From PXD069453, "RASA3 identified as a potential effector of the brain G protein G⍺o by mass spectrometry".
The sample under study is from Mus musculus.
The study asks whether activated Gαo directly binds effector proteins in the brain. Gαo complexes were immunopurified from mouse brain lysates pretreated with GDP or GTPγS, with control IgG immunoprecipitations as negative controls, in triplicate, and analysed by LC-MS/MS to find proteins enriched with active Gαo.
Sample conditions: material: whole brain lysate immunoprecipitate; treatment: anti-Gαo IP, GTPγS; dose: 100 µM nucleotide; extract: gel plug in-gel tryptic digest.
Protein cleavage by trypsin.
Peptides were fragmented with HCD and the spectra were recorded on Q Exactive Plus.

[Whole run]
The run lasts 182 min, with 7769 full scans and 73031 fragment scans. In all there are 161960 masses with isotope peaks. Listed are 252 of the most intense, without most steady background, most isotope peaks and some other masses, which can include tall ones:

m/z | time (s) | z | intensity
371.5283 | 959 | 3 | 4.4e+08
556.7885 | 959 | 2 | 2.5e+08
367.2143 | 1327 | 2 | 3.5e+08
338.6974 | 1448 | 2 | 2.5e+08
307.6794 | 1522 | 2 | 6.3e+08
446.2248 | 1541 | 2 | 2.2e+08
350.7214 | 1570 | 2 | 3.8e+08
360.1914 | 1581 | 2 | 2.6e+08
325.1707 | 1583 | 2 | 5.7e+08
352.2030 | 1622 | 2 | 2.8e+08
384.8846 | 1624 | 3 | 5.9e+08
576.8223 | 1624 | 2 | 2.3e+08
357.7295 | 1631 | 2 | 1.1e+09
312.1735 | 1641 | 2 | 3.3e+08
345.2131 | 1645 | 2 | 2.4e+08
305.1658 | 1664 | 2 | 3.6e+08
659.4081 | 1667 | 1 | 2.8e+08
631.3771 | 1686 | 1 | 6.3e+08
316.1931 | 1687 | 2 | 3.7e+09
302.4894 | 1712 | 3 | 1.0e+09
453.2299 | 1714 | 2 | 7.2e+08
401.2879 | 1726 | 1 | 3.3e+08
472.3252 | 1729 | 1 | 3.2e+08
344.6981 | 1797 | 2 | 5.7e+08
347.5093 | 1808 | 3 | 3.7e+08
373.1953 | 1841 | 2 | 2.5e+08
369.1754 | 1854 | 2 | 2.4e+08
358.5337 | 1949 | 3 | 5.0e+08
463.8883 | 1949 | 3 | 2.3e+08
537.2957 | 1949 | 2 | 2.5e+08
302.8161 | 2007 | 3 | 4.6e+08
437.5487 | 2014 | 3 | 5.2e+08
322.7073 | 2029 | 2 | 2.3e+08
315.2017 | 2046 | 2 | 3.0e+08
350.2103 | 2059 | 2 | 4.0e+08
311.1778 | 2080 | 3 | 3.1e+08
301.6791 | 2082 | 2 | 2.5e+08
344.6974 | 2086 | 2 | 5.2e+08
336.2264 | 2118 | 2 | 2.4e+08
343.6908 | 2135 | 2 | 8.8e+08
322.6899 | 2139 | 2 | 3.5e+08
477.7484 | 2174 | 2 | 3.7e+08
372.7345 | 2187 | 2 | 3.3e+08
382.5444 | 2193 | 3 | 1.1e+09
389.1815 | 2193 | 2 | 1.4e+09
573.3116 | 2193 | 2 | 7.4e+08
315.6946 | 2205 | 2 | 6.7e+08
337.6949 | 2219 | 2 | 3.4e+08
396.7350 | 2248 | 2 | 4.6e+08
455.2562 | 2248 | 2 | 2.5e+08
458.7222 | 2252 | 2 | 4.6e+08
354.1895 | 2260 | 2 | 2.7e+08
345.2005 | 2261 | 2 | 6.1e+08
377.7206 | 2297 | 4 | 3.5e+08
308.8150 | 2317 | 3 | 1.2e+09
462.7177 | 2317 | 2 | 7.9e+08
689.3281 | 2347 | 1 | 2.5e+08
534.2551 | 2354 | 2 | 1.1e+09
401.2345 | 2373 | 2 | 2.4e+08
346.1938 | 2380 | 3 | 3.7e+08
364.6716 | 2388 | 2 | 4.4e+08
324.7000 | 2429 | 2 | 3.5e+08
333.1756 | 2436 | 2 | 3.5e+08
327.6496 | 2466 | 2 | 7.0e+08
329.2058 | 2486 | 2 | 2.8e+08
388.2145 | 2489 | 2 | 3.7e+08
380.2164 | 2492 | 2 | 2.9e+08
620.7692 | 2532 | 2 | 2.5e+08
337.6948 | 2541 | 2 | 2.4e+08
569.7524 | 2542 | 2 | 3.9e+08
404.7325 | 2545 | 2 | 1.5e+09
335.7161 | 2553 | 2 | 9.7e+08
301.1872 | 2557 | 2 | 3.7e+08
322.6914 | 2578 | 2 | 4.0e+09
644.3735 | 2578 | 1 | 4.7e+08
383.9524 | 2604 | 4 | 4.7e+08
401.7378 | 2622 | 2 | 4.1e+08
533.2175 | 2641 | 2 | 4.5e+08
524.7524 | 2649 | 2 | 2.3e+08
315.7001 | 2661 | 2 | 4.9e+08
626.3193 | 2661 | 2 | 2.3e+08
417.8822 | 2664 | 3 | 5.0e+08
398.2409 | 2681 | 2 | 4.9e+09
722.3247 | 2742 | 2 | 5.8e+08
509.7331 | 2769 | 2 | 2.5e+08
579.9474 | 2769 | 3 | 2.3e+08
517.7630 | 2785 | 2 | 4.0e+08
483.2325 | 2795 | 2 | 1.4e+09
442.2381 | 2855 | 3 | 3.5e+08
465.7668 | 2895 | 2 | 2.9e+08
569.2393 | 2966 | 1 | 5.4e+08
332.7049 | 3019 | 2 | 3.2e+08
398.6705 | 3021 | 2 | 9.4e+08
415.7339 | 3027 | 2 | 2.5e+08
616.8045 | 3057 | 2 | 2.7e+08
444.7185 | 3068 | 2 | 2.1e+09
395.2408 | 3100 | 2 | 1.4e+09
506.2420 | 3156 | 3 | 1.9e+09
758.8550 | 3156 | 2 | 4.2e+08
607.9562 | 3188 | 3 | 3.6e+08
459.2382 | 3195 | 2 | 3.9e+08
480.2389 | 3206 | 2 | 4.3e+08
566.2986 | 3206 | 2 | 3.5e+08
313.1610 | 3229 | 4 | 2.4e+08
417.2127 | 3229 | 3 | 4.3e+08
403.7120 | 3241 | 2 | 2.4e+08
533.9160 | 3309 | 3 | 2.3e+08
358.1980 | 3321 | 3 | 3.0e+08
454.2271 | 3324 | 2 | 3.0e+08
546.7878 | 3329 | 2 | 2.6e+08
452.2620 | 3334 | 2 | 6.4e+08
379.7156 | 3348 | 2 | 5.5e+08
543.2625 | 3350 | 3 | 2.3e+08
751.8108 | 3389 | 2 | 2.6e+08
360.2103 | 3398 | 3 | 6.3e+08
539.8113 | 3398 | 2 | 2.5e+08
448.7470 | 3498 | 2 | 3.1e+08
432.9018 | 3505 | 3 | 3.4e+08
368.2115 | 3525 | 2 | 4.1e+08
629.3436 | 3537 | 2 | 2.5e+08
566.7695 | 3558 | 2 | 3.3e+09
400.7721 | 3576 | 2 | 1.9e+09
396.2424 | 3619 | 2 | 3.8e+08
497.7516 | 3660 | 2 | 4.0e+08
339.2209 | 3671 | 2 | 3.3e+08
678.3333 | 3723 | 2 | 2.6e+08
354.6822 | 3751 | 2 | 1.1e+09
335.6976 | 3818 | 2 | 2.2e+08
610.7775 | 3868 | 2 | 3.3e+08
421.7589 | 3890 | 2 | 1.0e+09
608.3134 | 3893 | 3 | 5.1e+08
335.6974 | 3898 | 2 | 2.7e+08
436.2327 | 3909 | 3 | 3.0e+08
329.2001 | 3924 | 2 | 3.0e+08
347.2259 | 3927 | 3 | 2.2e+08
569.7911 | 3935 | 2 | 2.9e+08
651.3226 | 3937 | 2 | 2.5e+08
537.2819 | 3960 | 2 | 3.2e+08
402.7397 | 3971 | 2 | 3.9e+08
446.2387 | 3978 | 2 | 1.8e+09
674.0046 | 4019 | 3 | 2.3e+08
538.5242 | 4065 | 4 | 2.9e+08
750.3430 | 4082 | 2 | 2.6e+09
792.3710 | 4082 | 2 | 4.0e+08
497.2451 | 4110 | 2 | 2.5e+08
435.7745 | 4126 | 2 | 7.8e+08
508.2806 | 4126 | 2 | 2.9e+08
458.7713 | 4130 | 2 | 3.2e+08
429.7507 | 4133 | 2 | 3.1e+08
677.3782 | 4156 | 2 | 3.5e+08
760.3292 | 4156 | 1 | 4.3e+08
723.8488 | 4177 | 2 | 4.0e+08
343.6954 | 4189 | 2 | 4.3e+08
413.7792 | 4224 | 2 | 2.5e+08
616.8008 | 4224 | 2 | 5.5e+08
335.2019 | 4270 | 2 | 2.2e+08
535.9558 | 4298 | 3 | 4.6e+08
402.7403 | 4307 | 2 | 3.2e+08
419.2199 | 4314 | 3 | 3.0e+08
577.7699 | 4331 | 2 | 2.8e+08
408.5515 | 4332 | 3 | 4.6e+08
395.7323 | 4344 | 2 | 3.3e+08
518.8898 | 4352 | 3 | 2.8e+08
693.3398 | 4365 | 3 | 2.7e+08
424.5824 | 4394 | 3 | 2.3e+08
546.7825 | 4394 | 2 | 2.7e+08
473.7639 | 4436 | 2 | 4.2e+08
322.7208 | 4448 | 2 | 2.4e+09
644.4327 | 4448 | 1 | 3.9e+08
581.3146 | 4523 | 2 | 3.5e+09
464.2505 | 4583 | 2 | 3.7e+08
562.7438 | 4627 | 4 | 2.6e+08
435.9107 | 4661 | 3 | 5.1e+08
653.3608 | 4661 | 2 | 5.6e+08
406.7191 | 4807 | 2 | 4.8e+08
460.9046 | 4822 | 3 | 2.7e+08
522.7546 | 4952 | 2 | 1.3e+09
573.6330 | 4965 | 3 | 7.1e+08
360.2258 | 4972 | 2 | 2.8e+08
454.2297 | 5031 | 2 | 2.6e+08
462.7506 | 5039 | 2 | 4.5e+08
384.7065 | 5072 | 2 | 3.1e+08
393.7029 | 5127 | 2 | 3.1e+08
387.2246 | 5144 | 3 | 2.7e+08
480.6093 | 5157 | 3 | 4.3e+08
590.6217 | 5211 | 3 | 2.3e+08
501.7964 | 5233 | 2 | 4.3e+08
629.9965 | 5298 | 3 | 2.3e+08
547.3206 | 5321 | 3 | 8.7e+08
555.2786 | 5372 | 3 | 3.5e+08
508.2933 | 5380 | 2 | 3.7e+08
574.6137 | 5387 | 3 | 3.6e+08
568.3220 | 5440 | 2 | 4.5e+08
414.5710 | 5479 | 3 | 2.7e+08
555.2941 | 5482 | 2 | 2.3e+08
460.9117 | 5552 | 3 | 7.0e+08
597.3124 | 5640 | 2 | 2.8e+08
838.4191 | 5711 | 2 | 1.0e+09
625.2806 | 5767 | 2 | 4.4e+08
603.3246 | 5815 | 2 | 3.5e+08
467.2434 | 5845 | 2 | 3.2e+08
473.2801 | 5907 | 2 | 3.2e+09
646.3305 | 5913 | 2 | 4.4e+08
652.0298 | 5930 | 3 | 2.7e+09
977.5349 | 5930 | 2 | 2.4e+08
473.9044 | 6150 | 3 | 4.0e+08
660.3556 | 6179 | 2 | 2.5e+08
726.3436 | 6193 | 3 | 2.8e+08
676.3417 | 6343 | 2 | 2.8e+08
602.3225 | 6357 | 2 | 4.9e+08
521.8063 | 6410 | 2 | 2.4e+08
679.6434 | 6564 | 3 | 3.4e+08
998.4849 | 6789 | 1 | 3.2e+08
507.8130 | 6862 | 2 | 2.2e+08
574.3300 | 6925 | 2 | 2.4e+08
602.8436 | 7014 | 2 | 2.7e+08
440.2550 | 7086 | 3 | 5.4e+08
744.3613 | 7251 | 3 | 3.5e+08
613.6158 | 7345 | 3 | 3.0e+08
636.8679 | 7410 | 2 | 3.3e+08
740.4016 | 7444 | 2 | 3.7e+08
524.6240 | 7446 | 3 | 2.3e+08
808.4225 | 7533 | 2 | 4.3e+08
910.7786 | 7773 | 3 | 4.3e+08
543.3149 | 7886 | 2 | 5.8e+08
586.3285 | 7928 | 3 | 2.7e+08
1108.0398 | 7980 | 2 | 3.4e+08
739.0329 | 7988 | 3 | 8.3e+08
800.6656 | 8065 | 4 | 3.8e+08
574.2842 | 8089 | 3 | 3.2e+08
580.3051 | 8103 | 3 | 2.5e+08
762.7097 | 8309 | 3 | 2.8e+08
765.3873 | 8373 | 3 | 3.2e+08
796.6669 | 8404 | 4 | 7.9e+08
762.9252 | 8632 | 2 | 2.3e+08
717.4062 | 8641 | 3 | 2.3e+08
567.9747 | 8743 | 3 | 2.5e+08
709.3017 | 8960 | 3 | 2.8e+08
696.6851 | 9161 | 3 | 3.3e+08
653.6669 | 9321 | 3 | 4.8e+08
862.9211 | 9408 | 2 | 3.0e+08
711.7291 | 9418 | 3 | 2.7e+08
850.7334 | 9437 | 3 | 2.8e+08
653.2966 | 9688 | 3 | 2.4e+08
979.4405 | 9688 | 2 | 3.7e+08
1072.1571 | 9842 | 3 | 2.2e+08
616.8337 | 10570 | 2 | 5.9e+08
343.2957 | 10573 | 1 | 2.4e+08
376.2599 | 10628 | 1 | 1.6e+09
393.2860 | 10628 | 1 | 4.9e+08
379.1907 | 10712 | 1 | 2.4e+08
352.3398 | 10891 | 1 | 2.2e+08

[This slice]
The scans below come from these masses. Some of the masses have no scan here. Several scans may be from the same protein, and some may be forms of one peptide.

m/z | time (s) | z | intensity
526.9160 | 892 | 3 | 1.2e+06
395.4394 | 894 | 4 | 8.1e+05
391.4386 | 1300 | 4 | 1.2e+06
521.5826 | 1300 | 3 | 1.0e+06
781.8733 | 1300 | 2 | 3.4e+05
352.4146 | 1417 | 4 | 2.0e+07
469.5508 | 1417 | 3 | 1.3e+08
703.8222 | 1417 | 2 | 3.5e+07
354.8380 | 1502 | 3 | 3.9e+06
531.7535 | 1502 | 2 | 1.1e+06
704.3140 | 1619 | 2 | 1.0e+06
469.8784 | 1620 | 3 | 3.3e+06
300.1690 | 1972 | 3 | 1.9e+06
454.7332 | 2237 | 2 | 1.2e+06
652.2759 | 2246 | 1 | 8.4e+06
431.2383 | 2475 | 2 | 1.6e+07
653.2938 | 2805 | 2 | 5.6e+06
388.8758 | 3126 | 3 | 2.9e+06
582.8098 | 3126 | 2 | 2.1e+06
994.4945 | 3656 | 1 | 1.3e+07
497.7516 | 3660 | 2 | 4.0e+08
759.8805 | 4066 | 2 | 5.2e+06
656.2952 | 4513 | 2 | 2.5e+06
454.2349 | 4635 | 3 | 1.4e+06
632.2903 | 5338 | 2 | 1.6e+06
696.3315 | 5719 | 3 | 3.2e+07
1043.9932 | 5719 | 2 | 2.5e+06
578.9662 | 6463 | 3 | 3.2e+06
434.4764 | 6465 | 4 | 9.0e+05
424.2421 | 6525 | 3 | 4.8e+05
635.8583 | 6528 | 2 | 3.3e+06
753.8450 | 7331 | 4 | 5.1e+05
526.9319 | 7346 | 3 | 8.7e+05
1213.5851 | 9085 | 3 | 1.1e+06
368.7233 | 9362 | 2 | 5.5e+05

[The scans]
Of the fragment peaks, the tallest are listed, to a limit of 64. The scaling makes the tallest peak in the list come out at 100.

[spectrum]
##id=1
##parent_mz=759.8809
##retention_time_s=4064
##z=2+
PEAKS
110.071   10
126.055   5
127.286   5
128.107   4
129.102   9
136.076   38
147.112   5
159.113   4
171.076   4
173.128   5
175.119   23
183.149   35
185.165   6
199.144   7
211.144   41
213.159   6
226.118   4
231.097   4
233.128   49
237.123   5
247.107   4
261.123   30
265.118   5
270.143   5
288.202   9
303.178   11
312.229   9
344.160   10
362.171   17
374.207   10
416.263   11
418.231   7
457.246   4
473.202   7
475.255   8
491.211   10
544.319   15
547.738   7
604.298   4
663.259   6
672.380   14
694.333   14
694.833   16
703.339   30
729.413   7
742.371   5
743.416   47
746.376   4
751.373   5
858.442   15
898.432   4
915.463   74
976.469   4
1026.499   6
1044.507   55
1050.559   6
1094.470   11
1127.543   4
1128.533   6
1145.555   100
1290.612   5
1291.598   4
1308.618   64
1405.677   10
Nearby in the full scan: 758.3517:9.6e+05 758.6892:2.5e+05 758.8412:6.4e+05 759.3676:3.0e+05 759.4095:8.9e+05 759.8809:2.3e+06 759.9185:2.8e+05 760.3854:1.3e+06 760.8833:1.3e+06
Peptide: LPYTEGDAQQLQR (99%)
Fragment ions: 136.076 = imm Y; 175.119 = y1; 183.149 = a2; 211.144 = b2; 231.097 = TE internal; 233.128 = PY-28 internal; 237.123 = YT-28 internal; 247.107 = YT-18 internal; 261.123 = PY internal; 265.118 = YT internal; 303.178 = y2; 344.160 = PYT-18 internal; 362.171 = PYT internal; 374.207 = b3; 416.263 = y3; 457.246 = b4-18; 475.255 = b4; 491.211 = PYTE internal; 544.319 = y4; 604.298 = b5; 663.259 = PYTEGD internal; 672.380 = y5; 694.333 = y12-18(2+); 694.833 = y12-18(2+)+i; 703.339 = y12(2+); 743.416 = y6; 751.373 = precursor-17(2+); 858.442 = y7; 898.432 = y8-17; 915.463 = y8; 1026.499 = y9-18; 1044.507 = y9; 1127.543 = y10-18; 1128.533 = y10-17; 1145.555 = y10; 1290.612 = y11-18; 1291.598 = y11-17; 1308.618 = y11; 1405.677 = y12

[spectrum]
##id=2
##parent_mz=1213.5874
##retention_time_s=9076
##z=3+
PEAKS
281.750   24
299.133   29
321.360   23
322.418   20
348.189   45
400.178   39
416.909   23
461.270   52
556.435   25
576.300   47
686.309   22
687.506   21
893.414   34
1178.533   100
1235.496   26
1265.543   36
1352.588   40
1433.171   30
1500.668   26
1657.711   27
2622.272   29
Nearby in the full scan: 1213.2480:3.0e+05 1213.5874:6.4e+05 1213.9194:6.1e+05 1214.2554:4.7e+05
Peptide: not identified

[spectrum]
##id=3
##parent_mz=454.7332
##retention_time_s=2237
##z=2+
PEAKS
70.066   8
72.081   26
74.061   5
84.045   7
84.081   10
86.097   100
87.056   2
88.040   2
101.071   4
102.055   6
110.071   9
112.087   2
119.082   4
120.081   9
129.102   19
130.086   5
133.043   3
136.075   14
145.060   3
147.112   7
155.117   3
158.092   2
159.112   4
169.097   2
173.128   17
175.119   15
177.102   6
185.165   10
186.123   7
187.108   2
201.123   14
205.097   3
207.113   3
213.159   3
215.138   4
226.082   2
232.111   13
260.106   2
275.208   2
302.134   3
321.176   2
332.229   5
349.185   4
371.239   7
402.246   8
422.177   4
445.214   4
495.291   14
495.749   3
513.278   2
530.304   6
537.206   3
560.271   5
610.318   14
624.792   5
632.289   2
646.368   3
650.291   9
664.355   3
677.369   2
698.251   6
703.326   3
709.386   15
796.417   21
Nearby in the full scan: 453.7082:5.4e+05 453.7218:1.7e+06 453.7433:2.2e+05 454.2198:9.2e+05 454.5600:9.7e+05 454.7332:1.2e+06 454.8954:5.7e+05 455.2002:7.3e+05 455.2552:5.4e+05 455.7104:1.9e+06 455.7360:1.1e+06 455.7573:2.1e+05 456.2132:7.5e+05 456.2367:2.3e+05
Peptide: SGSFQGAVR (90%)
Fragment ions: 72.081 = imm V; 84.045 = imm Q-17; 101.071 = imm Q; 112.087 = imm R-17; 120.081 = imm F; 145.060 = b2; 158.092 = y1-17; 175.119 = y1; 402.246 = y4; 513.278 = y5-17; 530.304 = y5; 677.369 = y6
Apparently also in the isolation window: LSVDYGKK, charge 2, m/z 455.26; its peaks: 147.112 = y1; 201.123 = b2; 275.208 = y2; 332.229 = y3; 495.291 = y4; 610.318 = y5; 709.386 = y6; 796.417 = y7

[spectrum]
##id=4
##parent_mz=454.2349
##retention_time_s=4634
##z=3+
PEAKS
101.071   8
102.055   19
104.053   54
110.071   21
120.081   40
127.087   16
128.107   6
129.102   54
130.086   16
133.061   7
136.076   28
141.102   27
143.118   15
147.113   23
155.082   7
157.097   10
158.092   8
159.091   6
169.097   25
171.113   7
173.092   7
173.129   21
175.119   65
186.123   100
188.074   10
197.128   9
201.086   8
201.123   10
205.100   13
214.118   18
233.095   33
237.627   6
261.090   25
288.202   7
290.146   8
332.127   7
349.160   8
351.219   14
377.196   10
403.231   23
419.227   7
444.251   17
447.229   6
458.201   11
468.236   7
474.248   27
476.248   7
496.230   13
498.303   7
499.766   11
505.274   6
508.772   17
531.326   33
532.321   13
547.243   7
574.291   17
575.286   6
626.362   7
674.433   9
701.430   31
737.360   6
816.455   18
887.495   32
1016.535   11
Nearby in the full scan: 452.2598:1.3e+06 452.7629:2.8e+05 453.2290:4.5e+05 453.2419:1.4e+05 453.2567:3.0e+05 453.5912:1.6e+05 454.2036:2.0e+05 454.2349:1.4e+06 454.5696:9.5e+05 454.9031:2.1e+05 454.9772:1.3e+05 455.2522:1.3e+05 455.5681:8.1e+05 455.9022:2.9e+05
Peptide: NVMEADGIKLDR (99%)
Fragment ions: 102.055 = imm E; 104.053 = imm M; 143.118 = GI-28 internal; 158.092 = y1-17; 171.113 = GI internal; 173.092 = EA-28 internal; 175.119 = y1; 186.123 = a2; 201.086 = EA internal; 214.118 = b2; 233.095 = ME-28 internal; 261.090 = ME internal; 290.146 = y2; 332.127 = MEA internal; 351.219 = y6(2+); 403.231 = y3; 444.251 = y8(2+); 499.766 = y9-18(2+); 508.772 = y9(2+); 531.326 = y4; 574.291 = y10(2+); 701.430 = y6; 816.455 = y7; 887.495 = y8; 1016.535 = y9

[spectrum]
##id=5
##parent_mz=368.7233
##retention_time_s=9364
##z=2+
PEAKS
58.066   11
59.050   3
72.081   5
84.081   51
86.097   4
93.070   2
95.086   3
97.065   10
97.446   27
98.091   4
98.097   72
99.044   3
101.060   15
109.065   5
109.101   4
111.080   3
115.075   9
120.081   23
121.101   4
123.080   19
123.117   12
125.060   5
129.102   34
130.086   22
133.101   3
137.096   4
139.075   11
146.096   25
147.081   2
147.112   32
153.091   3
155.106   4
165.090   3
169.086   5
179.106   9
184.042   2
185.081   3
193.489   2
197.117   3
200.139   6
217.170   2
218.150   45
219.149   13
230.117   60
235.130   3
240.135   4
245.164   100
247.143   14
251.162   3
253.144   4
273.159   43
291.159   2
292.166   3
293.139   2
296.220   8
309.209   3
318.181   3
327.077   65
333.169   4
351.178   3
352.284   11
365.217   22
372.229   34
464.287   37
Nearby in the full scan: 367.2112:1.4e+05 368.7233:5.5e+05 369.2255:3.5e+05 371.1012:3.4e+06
Peptide: unidentified

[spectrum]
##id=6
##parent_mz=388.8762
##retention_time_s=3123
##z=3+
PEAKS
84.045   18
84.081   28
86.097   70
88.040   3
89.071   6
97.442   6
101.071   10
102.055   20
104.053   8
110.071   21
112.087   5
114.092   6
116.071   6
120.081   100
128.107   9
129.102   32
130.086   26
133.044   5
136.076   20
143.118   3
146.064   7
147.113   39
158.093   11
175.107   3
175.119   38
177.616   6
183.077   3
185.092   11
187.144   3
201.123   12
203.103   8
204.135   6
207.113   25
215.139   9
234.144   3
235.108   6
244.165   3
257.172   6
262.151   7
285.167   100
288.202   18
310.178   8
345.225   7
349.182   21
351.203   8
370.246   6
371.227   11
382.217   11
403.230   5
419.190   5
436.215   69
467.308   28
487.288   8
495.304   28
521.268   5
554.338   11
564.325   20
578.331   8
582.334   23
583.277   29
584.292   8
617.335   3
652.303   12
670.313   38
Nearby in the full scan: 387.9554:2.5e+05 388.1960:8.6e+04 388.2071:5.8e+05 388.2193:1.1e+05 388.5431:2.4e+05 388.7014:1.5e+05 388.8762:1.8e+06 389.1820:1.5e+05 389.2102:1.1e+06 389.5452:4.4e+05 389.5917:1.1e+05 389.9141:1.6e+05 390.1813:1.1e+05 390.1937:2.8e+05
Peptide: R(+14.02)GGPISFSSSR (85%)
Fragment ions: 86.097 = imm L/I; 112.087 = imm R-17; 120.081 = imm F; 158.093 = y1-17; 175.119 = y1; 201.123 = IS internal; 207.113 = SF-28 internal; 235.108 = SF internal; 257.172 = a3; 262.151 = y2; 285.167 = b3; 349.182 = y3; 382.217 = b4; 419.190 = y4-17; 436.215 = y4; 467.308 = a5; 495.304 = b5; 554.338 = a6; 564.325 = b6-18; 582.334 = b6; 583.277 = y5; 652.303 = y6-18; 670.313 = y6

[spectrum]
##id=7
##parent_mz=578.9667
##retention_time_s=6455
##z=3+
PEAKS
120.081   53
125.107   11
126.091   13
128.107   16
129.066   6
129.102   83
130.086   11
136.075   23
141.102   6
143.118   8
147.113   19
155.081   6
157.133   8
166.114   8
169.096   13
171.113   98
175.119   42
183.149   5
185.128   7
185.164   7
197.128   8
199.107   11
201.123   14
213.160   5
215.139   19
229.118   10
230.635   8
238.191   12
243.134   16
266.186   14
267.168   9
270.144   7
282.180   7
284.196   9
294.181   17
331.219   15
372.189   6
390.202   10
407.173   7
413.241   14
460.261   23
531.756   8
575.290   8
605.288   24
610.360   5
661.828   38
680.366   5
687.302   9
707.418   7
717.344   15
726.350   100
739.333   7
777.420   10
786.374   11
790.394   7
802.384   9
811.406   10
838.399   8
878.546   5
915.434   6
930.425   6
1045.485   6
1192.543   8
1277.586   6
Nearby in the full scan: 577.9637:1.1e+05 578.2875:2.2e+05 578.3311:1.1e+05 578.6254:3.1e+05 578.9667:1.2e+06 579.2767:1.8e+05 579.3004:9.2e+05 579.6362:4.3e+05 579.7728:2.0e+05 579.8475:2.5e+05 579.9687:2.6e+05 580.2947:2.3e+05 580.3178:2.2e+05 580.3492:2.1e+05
Peptide: (+42.01)-LKEIFMQVEDERR (85%)
Fragment ions: 120.081 = imm F; 128.107 = a1; 166.114 = y2(2+); 175.119 = y1; 201.123 = VE-28 internal; 215.139 = EI-28 internal; 229.118 = VE internal; 230.635 = y3(2+); 243.134 = EI internal; 266.186 = b2-18; 267.168 = b2-17; 284.196 = b2; 331.219 = y2; 372.189 = EIF-18 internal; 390.202 = EIF internal; 407.173 = FMQ internal; 413.241 = b3; 460.261 = y3; 531.756 = y8(2+); 575.290 = y4; 605.288 = y9(2+); 661.828 = y10(2+); 687.302 = y5-17; 717.344 = y11-18(2+); 726.350 = y11(2+); 786.374 = y6-17; 790.394 = y12(2+); 1192.543 = y9-17

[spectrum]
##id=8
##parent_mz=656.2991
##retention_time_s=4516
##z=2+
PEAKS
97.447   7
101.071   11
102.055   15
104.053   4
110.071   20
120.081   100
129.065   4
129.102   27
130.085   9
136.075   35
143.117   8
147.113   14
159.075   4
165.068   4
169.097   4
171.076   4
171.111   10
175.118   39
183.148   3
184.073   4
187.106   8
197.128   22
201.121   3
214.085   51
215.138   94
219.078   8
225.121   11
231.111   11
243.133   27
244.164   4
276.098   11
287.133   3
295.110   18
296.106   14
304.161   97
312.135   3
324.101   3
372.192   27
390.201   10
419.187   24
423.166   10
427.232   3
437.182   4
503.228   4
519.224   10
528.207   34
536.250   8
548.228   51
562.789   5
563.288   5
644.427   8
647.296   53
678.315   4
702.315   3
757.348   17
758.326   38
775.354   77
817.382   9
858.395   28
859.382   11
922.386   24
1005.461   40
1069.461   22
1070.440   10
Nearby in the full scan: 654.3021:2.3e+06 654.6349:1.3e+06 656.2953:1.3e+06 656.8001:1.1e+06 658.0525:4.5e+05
Peptide: EIFM(+15.99)QVEDER (99%)
Fragment ions: 101.071 = imm Q; 102.055 = a1; 104.053 = imm M; 120.081 = imm F; 175.118 = y1; 215.138 = a2; 225.121 = b2-18; 243.133 = b2; 276.098 = M(+15.99)Q internal; 287.133 = y2-17; 295.110 = FM(+15.99) internal; 304.161 = y2; 372.192 = b3-18; 390.201 = b3; 419.187 = y3; 423.166 = FM(+15.99)Q internal; 519.224 = b4-18; 536.250 = IFM(+15.99)Q internal; 548.228 = y4; 647.296 = y5; 757.348 = y6-18; 758.326 = y6-17; 775.354 = y6; 858.395 = y7-64; 922.386 = y7; 1005.461 = y8-64; 1069.461 = y8

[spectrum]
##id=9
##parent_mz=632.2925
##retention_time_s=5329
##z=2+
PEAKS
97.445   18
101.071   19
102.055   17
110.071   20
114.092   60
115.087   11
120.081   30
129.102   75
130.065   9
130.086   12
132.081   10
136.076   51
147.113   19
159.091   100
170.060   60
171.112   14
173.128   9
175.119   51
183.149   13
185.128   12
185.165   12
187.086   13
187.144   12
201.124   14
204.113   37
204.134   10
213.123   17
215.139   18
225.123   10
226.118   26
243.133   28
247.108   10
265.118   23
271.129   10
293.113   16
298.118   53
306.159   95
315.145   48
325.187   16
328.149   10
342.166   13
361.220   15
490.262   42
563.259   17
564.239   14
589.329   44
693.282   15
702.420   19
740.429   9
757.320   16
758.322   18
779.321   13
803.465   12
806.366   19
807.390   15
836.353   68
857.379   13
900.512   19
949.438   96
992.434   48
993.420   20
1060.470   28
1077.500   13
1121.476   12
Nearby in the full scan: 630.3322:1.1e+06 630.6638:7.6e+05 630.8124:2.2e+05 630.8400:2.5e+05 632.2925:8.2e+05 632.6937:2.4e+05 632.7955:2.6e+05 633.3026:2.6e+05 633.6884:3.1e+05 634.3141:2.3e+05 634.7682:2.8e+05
Peptide: WQLGSEAADMR (99%)
Fragment ions: 101.071 = imm Q; 102.055 = imm E; 159.091 = imm W; 175.119 = y1; 298.118 = b2-17; 306.159 = y2; 315.145 = b2; 563.259 = y5; 836.353 = y8; 949.438 = y9; 1060.470 = y10-17; 1077.500 = y10

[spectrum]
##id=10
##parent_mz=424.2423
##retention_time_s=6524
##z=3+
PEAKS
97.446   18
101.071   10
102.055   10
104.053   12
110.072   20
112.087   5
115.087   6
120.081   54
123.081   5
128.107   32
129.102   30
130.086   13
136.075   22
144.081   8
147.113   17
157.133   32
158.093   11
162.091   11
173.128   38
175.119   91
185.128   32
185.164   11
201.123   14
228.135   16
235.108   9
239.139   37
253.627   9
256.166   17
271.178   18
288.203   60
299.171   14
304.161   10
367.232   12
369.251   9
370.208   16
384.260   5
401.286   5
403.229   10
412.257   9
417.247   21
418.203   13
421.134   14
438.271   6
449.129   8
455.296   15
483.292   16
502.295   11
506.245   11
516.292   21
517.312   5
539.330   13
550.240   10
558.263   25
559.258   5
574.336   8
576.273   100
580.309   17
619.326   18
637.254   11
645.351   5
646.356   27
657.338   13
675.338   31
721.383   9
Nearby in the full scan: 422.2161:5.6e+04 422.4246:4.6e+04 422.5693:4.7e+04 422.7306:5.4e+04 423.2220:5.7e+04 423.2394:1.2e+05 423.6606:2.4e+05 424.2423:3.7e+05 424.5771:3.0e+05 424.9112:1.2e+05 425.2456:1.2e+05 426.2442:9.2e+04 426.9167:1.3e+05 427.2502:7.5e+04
Peptide: GGLALALVGTQDR (99%)
Fragment ions: 101.071 = imm Q; 112.087 = imm R-17; 158.093 = y1-17; 175.119 = y1; 228.135 = b3; 256.166 = ALA internal; 271.178 = a4; 299.171 = b4; 369.251 = LALA internal; 384.260 = a5; 412.257 = b5; 418.203 = y3; 455.296 = a6; 483.292 = b6; 558.263 = y5-18; 576.273 = y5; 675.338 = y6

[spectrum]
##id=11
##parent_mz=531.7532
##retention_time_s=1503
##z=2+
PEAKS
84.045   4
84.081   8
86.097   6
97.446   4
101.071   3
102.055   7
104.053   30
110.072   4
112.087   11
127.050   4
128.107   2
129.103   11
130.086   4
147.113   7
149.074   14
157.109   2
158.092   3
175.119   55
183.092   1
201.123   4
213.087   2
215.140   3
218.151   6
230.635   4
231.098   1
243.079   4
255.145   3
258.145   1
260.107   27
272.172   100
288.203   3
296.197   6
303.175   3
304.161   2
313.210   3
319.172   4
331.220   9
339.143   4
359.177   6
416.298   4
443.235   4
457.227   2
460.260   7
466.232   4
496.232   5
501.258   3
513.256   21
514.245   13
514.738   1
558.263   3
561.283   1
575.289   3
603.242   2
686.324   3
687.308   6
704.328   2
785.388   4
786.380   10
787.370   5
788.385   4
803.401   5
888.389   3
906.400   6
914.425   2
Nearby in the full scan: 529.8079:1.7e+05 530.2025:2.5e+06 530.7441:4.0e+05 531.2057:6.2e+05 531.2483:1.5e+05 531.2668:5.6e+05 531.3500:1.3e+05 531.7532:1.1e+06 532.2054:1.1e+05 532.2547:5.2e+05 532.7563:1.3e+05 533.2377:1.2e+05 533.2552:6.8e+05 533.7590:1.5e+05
Relative to scan 7, this peptide measures about 672.39 Da lighter. The peaks in common include that scan's y1, y2, y3 and y4.
Peptide: MQVEDERR (99%)
Fragment ions: 84.045 = imm E-18; 101.071 = imm Q; 102.055 = imm E; 104.053 = imm M; 112.087 = imm R-17; 157.109 = y1-18; 158.092 = y1-17; 175.119 = y1; 243.079 = b2-17; 260.107 = b2; 313.210 = y2-18; 331.220 = y2; 359.177 = b3; 443.235 = y3-17; 457.227 = y7-18(2+); 460.260 = y3; 466.232 = y7(2+); 558.263 = y4-17; 575.289 = y4; 603.242 = b5; 686.324 = y5-18; 687.308 = y5-17; 704.328 = y5; 785.388 = y6-18; 786.380 = y6-17; 803.401 = y6; 888.389 = b7; 914.425 = y7-17

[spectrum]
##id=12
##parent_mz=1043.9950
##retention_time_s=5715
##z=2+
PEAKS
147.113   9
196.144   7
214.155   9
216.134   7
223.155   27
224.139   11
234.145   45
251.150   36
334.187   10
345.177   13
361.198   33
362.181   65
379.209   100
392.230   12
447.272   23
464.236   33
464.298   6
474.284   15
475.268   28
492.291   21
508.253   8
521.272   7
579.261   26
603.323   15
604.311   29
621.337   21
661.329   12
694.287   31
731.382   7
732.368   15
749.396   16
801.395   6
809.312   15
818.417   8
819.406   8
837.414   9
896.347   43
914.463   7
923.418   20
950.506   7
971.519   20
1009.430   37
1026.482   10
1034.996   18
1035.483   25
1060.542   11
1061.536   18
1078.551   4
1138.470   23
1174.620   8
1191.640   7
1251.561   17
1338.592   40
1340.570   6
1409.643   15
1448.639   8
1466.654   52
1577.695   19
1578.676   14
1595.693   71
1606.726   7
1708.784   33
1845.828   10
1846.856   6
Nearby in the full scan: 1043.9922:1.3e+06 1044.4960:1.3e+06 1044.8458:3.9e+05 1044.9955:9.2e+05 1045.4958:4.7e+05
Peptide: QLHIEGASLELSDDDTESK (99%)
Fragment ions: 147.113 = y1; 214.155 = a2; 216.134 = y2-18; 223.155 = LH-28 internal; 224.139 = b2-18; 234.145 = y2; 251.150 = LH internal; 345.177 = y3-18; 361.198 = b3-18; 362.181 = b3-17; 379.209 = b3; 464.236 = y4; 464.298 = a4; 474.284 = b4-18; 475.268 = b4-17; 492.291 = b4; 579.261 = y5; 603.323 = b5-18; 604.311 = b5-17; 621.337 = b5; 661.329 = b6-17; 694.287 = y6; 731.382 = b7-18; 732.368 = b7-17; 749.396 = b7; 809.312 = y7; 818.417 = b8-18; 819.406 = b8-17; 896.347 = y8; 923.418 = y17(2+); 1009.430 = y9; 1034.996 = precursor-18(2+); 1035.483 = precursor-17(2+); 1060.542 = b10-18; 1061.536 = b10-17; 1078.551 = b10; 1138.470 = y10; 1174.620 = b11-17; 1191.640 = b11; 1251.561 = y11; 1338.592 = y12; 1409.643 = y13; 1448.639 = y14-18; 1466.654 = y14; 1577.695 = y15-18; 1578.676 = y15-17; 1595.693 = y15; 1606.726 = b15-17; 1708.784 = y16; 1845.828 = y17

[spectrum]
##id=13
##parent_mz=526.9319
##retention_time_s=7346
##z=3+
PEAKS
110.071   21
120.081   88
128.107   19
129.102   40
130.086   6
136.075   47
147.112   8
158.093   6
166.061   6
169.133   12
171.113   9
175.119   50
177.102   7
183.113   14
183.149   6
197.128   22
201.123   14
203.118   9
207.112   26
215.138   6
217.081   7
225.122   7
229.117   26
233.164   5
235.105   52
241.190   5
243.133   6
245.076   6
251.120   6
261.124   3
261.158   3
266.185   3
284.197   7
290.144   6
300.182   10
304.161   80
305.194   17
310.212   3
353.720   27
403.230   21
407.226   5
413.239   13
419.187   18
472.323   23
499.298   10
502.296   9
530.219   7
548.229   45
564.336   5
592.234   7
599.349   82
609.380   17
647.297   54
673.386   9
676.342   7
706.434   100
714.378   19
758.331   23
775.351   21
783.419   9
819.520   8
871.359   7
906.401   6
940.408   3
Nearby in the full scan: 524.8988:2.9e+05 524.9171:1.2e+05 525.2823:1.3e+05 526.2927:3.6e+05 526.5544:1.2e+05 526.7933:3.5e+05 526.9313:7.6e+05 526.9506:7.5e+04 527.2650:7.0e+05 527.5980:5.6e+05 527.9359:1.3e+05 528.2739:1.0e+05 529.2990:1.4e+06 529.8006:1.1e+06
Relative to scan 7, this peptide measures about 156.10 Da lighter. The peaks in common include that scan's b2, b3 and y1. Moved by the same mass: scan 7's y3 to 304.161 (y2 here), y4 to 419.187 (y3 here).
Peptide: (+42.01)-LKEIFMQVEDER (80%) / LK(+42.01)EIFMQVEDER (10%)
Localization is not certain.
Fragment ions (best match): 120.081 = imm F; 128.107 = a1; 158.093 = y1-17; 175.119 = y1; 266.185 = b2-18; 284.197 = b2; 304.161 = y2; 413.239 = b3; 419.187 = y3; 530.219 = y4-18; 548.229 = y4; 647.297 = y5; 673.386 = b5; 758.331 = y6-17; 775.351 = y6; 906.401 = y7

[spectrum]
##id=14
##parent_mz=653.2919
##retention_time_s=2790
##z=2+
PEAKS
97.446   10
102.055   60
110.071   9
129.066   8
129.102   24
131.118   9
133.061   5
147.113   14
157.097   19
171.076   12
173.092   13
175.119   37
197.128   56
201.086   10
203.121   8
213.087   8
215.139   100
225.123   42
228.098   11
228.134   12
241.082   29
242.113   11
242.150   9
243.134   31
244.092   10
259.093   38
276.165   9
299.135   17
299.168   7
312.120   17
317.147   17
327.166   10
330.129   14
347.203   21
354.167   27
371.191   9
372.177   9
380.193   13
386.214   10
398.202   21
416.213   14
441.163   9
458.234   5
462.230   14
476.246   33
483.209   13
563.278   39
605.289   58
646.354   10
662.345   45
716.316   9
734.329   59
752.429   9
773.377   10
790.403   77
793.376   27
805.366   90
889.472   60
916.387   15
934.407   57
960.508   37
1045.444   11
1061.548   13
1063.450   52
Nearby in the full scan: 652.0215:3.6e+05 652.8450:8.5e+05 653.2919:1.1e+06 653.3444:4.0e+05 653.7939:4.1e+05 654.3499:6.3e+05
Peptide: Q(+0.98)LEEAEEEATR (98%)
Fragment ions: 102.055 = a1; 173.092 = AT internal; 175.119 = y1; 201.086 = EA internal; 215.139 = a2; 225.123 = b2-18; 241.082 = EE-18 internal; 243.134 = b2; 259.093 = EE internal; 276.165 = y2; 312.120 = EEA-18 internal; 330.129 = EEA internal; 347.203 = y3; 354.167 = b3-18; 372.177 = b3; 458.234 = y4-18; 476.246 = y4; 483.209 = b4-18; 605.289 = y5; 716.316 = y6-18; 734.329 = y6; 805.366 = y7; 916.387 = y8-18; 934.407 = y8; 1045.444 = y9-18; 1063.450 = y9

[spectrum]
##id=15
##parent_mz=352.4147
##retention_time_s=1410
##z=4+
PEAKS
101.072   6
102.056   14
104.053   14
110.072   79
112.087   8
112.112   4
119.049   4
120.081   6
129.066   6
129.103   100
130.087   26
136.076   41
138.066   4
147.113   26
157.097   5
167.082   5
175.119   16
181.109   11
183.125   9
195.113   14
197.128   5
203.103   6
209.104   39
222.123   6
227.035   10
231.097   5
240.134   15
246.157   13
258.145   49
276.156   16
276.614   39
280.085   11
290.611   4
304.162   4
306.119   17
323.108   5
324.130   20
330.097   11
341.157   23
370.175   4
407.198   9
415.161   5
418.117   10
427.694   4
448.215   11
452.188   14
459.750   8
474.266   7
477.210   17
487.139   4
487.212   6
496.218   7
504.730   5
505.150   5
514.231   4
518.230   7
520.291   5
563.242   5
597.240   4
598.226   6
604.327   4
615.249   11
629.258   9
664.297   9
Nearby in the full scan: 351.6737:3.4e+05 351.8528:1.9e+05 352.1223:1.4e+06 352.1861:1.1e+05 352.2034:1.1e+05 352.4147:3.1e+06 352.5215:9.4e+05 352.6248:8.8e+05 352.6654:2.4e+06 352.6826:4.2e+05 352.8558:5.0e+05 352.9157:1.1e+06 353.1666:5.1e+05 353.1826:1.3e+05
Peptide: HADQYKEQMEK (99%)
Fragment ions: 101.072 = imm Q; 102.056 = imm E; 104.053 = imm M; 110.072 = imm H; 129.103 = y1-18; 130.087 = y1-17; 136.076 = imm Y; 147.113 = y1; 181.109 = a2; 209.104 = b2; 258.145 = y2-18; 276.156 = y2; 306.119 = b3-18; 324.130 = b3; 407.198 = y3; 427.694 = b7-18(2+); 452.188 = b4; 518.230 = y4-17; 597.240 = b5-18; 598.226 = b5-17; 615.249 = b5; 664.297 = y5

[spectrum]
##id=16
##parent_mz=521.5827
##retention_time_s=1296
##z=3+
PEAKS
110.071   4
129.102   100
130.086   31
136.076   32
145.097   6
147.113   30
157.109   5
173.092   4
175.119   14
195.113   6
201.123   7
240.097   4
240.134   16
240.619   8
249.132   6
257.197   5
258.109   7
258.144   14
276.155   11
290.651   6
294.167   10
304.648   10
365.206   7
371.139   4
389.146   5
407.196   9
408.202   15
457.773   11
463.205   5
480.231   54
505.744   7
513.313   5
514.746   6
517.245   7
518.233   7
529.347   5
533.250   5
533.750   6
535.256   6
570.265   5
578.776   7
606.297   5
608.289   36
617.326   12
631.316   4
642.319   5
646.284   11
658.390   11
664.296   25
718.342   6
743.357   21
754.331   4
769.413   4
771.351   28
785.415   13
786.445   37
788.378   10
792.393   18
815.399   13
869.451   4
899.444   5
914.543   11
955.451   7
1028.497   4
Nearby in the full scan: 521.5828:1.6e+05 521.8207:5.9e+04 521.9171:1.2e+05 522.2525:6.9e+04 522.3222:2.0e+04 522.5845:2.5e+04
Against scan 15, the neutral mass is about 156.10 Da heavier. Shared peaks include scan 15's y1, y2, y3 and y5. Moved by the same mass: scan 15's b2 to 365.206 (b3 here), b3 to 480.231 (b4 here), b4 to 608.289 (b5 here), b5 to 771.351 (b6 here).
Peptide: RHADQYKEQMEK (99%)
Fragment ions: 110.071 = imm H; 129.102 = y1-18; 130.086 = y1-17; 136.076 = imm Y; 147.113 = y1; 240.097 = EQ-18 internal; 240.619 = b4(2+); 258.109 = EQ internal; 258.144 = y2-18; 276.155 = y2; 294.167 = b2; 304.648 = b5(2+); 365.206 = b3; 371.139 = EQM-18 internal; 389.146 = EQM internal; 407.196 = y3; 463.205 = b4-17; 480.231 = b4; 505.744 = b8-18(2+); 514.746 = b8(2+); 517.245 = y4-18; 518.233 = y4-17; 533.250 = y8-18(2+); 533.750 = y8-17(2+); 535.256 = y4; 570.265 = b9-17(2+); 578.776 = b9(2+); 608.289 = b5; 646.284 = y5-18; 664.296 = y5; 743.357 = a6; 754.331 = b6-17; 771.351 = b6; 792.393 = y6; 899.444 = b7; 955.451 = y7; 1028.497 = b8

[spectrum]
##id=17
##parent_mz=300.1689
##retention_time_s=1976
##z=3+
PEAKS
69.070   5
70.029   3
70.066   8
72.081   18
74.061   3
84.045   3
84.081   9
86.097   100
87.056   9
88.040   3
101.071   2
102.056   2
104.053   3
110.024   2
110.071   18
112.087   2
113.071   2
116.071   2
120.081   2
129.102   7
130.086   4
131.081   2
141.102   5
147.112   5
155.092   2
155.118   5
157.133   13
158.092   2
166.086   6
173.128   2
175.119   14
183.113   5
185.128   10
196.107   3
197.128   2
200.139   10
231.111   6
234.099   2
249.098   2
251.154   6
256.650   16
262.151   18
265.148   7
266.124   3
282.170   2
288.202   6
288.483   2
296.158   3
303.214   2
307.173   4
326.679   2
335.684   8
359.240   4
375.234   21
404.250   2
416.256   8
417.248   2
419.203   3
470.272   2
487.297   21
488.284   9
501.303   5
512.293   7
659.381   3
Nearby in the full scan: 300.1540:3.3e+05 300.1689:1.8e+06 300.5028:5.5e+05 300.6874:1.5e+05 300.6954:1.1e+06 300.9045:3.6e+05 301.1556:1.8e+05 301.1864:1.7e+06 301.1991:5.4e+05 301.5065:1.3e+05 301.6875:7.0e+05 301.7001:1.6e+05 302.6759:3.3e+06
Peptide: NLGTHLSR with an M+1 precursor (99%)
Fragment ions: 74.061 = imm T; 86.097 = imm L/I; 87.056 = a1; 110.071 = imm H; 112.087 = imm R-17; 158.092 = y1-17; 175.119 = y1; 200.139 = a2; 256.650 = y4(2+); 262.151 = y2; 307.173 = y5(2+); 326.679 = y6-18(2+); 335.684 = y6(2+); 375.234 = y3; 512.293 = y4

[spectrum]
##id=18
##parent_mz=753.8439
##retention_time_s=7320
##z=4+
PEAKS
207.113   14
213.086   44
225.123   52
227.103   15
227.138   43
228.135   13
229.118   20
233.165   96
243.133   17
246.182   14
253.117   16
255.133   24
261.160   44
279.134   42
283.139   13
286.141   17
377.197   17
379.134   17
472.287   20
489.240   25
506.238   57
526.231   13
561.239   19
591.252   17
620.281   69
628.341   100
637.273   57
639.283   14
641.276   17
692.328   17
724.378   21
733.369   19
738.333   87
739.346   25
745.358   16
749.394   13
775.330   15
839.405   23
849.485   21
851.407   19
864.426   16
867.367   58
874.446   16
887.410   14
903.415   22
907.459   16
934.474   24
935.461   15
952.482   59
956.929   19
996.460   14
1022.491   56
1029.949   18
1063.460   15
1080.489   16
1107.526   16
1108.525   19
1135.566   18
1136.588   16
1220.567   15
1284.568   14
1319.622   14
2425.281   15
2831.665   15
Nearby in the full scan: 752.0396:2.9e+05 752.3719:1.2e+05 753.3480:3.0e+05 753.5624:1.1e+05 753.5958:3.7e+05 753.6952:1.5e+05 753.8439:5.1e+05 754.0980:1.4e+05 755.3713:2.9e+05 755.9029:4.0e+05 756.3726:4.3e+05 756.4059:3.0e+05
Peptide: ELDDISLTPDPEPTHEDPNYLMANER with an M+1 precursor (60%)
Fragment ions: 225.123 = b2-18; 243.133 = b2; 489.240 = y4; 620.281 = y5; 733.369 = y6; 956.929 = y16(2+); 1107.526 = y9; 1108.525 = y9+i

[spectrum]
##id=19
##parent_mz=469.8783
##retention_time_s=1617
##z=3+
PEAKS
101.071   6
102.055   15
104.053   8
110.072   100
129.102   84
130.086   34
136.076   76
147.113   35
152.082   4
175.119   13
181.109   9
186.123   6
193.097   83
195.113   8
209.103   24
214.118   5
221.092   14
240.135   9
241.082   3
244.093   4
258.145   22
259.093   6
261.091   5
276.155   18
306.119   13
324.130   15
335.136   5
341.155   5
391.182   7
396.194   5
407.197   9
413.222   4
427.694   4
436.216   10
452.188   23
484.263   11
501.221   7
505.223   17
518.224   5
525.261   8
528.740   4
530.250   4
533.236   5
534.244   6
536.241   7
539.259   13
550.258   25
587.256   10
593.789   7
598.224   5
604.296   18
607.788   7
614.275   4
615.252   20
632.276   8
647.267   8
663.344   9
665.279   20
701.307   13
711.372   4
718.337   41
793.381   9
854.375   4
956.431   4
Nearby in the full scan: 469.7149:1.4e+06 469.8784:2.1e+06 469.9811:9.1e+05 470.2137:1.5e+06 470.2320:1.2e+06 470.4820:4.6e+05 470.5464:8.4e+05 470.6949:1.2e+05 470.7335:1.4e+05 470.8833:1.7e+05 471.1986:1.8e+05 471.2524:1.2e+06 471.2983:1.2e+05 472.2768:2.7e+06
Against scan 15, the neutral mass is about 0.98 Da heavier. The peaks in common include scan 15's b2, b3, b4, b5, y1, y2 and y3. Moved by the same mass: that scan's y5 to 665.279.
Peptide: HADQYKEQ(+0.98)MEK (99%)
Fragment ions: 101.071 = imm Q; 102.055 = imm E; 104.053 = imm M; 110.072 = imm H; 129.102 = y1-18; 130.086 = y1-17; 136.076 = imm Y; 147.113 = y1; 181.109 = a2; 209.103 = b2; 241.082 = EQ(+0.98)-18 internal; 244.093 = DQ internal; 258.145 = y2-18; 259.093 = EQ(+0.98) internal; 261.091 = Q(+0.98)M internal; 276.155 = y2; 306.119 = b3-18; 324.130 = b3; 407.197 = y3; 427.694 = b7-18(2+); 452.188 = b4; 501.221 = b8(2+); 518.224 = y4-18; 534.244 = y8-17(2+); 536.241 = y4; 587.256 = a5; 598.224 = b5-17; 615.252 = b5; 647.267 = y5-18; 665.279 = y5; 793.381 = y6; 854.375 = b7-18; 956.431 = y7

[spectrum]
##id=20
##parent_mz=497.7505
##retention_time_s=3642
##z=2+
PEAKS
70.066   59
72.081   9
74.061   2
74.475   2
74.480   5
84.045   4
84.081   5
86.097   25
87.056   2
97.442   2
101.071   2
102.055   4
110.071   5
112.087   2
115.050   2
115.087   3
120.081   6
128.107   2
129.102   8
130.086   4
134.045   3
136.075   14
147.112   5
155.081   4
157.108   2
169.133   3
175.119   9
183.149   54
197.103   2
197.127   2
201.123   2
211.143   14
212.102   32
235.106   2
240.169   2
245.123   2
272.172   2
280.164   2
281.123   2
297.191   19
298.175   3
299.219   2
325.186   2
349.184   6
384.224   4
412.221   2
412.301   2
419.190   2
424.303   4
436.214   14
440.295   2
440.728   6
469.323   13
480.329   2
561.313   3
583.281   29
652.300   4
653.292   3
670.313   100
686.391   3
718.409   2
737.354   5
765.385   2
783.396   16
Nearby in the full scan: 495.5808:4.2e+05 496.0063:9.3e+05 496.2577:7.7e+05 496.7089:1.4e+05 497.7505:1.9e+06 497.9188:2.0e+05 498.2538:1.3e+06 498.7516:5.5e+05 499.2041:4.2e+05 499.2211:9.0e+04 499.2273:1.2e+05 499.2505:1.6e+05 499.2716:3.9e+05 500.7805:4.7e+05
Against scan 6, the neutral mass is about 170.12 Da lighter. Recurring here: scan 6's y1, y3, y4, y5 and y6. Shifted by that mass: that scan's b3 to 115.050 (b2 here), b4 to 212.102 (b3 here), b5 to 325.186 (b4 here), b6 to 412.221 (b5 here).
Peptide: GGPISFSSSR (99%)
Fragment ions: 70.066 = imm P; 86.097 = imm L/I; 87.056 = a2; 112.087 = imm R-17; 115.050 = b2; 120.081 = imm F; 155.081 = GP internal; 157.108 = y1-18; 175.119 = y1; 183.149 = PI-28 internal; 201.123 = IS internal; 211.143 = PI internal; 212.102 = b3; 235.106 = SF internal; 245.123 = y2-17; 280.164 = PIS-18 internal; 297.191 = a4; 298.175 = PIS internal; 325.186 = b4; 349.184 = y3; 384.224 = a5; 412.221 = b5; 419.190 = y4-17; 436.214 = y4; 440.728 = y8(2+); 583.281 = y5; 652.300 = y6-18; 653.292 = y6-17; 670.313 = y6; 765.385 = y7-18; 783.396 = y7

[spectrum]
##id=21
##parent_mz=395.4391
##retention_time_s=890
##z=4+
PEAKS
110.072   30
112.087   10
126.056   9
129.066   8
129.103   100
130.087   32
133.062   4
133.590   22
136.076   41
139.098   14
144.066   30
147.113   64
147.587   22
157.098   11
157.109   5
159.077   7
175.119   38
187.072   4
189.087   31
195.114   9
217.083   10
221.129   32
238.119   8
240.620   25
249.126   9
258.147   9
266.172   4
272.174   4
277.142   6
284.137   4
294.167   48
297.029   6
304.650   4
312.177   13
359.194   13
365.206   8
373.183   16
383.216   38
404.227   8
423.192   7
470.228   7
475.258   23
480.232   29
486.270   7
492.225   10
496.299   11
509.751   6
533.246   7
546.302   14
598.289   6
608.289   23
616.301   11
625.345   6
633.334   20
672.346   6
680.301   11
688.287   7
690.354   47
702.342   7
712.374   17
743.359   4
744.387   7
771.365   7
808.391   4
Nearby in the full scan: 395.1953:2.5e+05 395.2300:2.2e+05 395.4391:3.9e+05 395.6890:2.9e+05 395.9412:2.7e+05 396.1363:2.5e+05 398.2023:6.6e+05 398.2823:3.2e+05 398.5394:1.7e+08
Relative to scan 16, the neutral mass is about 16.00 Da heavier. Recurring here: that scan's b2, b3, b4, b4(2+), b5, b5(2+), b6 and y1. Shifted by that mass: that scan's y3 to 423.192, y5 to 680.301, y6 to 808.391.
Peptide: RHADQYKEQM(+15.99)EK (99%)
Fragment ions: 110.072 = imm H; 112.087 = imm R-17; 129.103 = y1-18; 130.087 = y1-17; 136.076 = imm Y; 147.113 = y1; 147.587 = b2(2+); 240.620 = b4(2+); 258.147 = y2-18; 266.172 = a2; 277.142 = b2-17; 294.167 = b2; 304.650 = b5(2+); 359.194 = y3-64; 365.206 = b3; 423.192 = y3; 480.232 = b4; 533.246 = y4-18; 608.289 = b5; 680.301 = y5; 743.359 = a6; 744.387 = y6-64; 771.365 = b6; 808.391 = y6

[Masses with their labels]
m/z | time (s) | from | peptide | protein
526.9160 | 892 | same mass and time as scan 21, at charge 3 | RHADQYKEQM(+15.99)EK | Myh10
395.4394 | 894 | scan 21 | RHADQYKEQM(+15.99)EK | Myh10
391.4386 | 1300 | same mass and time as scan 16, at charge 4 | RHADQYKEQMEK | Myh10
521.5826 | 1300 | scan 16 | RHADQYKEQMEK | Myh10
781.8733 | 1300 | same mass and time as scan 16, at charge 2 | RHADQYKEQMEK | Myh10
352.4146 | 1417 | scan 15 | HADQYKEQMEK | Myh10
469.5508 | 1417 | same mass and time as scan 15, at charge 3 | HADQYKEQMEK | Myh10
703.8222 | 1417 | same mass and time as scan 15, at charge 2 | HADQYKEQMEK | Myh10
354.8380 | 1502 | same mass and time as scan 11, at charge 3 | MQVEDERR | Myh10
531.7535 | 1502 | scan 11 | MQVEDERR | Myh10
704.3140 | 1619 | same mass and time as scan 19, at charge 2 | HADQYKEQ(+0.98)MEK | Myh10
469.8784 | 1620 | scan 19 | HADQYKEQ(+0.98)MEK | Myh10
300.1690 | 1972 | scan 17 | NLGTHLSR with an M+1 precursor | Agap2 (or a close relative)
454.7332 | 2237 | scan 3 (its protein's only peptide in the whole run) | SGSFQGAVR | Atp2b3 (rests on one peptide)
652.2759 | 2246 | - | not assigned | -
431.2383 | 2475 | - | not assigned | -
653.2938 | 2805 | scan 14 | Q(+0.98)LEEAEEEATR | Myh10
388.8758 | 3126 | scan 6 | R(+14.02)GGPISFSSSR | Myh10
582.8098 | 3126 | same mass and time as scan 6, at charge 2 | R(+14.02)GGPISFSSSR | Myh10
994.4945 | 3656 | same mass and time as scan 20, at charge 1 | GGPISFSSSR | Myh10
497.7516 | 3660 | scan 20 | GGPISFSSSR | Myh10
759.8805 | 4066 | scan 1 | LPYTEGDAQQLQR | Rap1gap
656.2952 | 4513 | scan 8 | EIFM(+15.99)QVEDER | Myh10
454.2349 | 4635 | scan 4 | NVMEADGIKLDR | Dgke
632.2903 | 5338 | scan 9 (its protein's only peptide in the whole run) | WQLGSEAADMR | Rgs17 (rests on one peptide)
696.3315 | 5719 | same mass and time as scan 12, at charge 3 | QLHIEGASLELSDDDTESK | Myh10
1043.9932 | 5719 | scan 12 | QLHIEGASLELSDDDTESK | Myh10
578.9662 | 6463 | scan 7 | (+42.01)-LKEIFMQVEDERR | Myh10
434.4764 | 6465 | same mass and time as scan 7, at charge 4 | (+42.01)-LKEIFMQVEDERR | Myh10
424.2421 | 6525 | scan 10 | GGLALALVGTQDR | Agap2
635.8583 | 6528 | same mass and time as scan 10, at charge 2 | GGLALALVGTQDR | Agap2
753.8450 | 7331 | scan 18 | ELDDISLTPDPEPTHEDPNYLMANER with an M+1 precursor (uncertain) | Rufy3, if the peptide is right
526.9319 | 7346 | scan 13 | (+42.01)-LKEIFMQVEDER (site uncertain) | Myh10
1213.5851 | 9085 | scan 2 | not assigned | -
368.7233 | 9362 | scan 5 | not assigned | -

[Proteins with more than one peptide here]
- Scans 6, 7, 8, 11, 12, 13, 14, 15, 16, 19, 20 and 21: 10 peptides of Myosin-10 (Myh10, Q61879). These scans cover residues 1851-1874, 1885-1895, 1930-1940 and 1945-1963 of its 1976 residues.
- Scans 10 and 17: 2 peptides of Arf-GAP with GTPase, ANK repeat and PH domain-containing protein 2 (Agap2, Q3UHD9). These scans cover residues 500-512 and 969-976 of its 1186 residues. 1 of the peptides could also come from a close relative.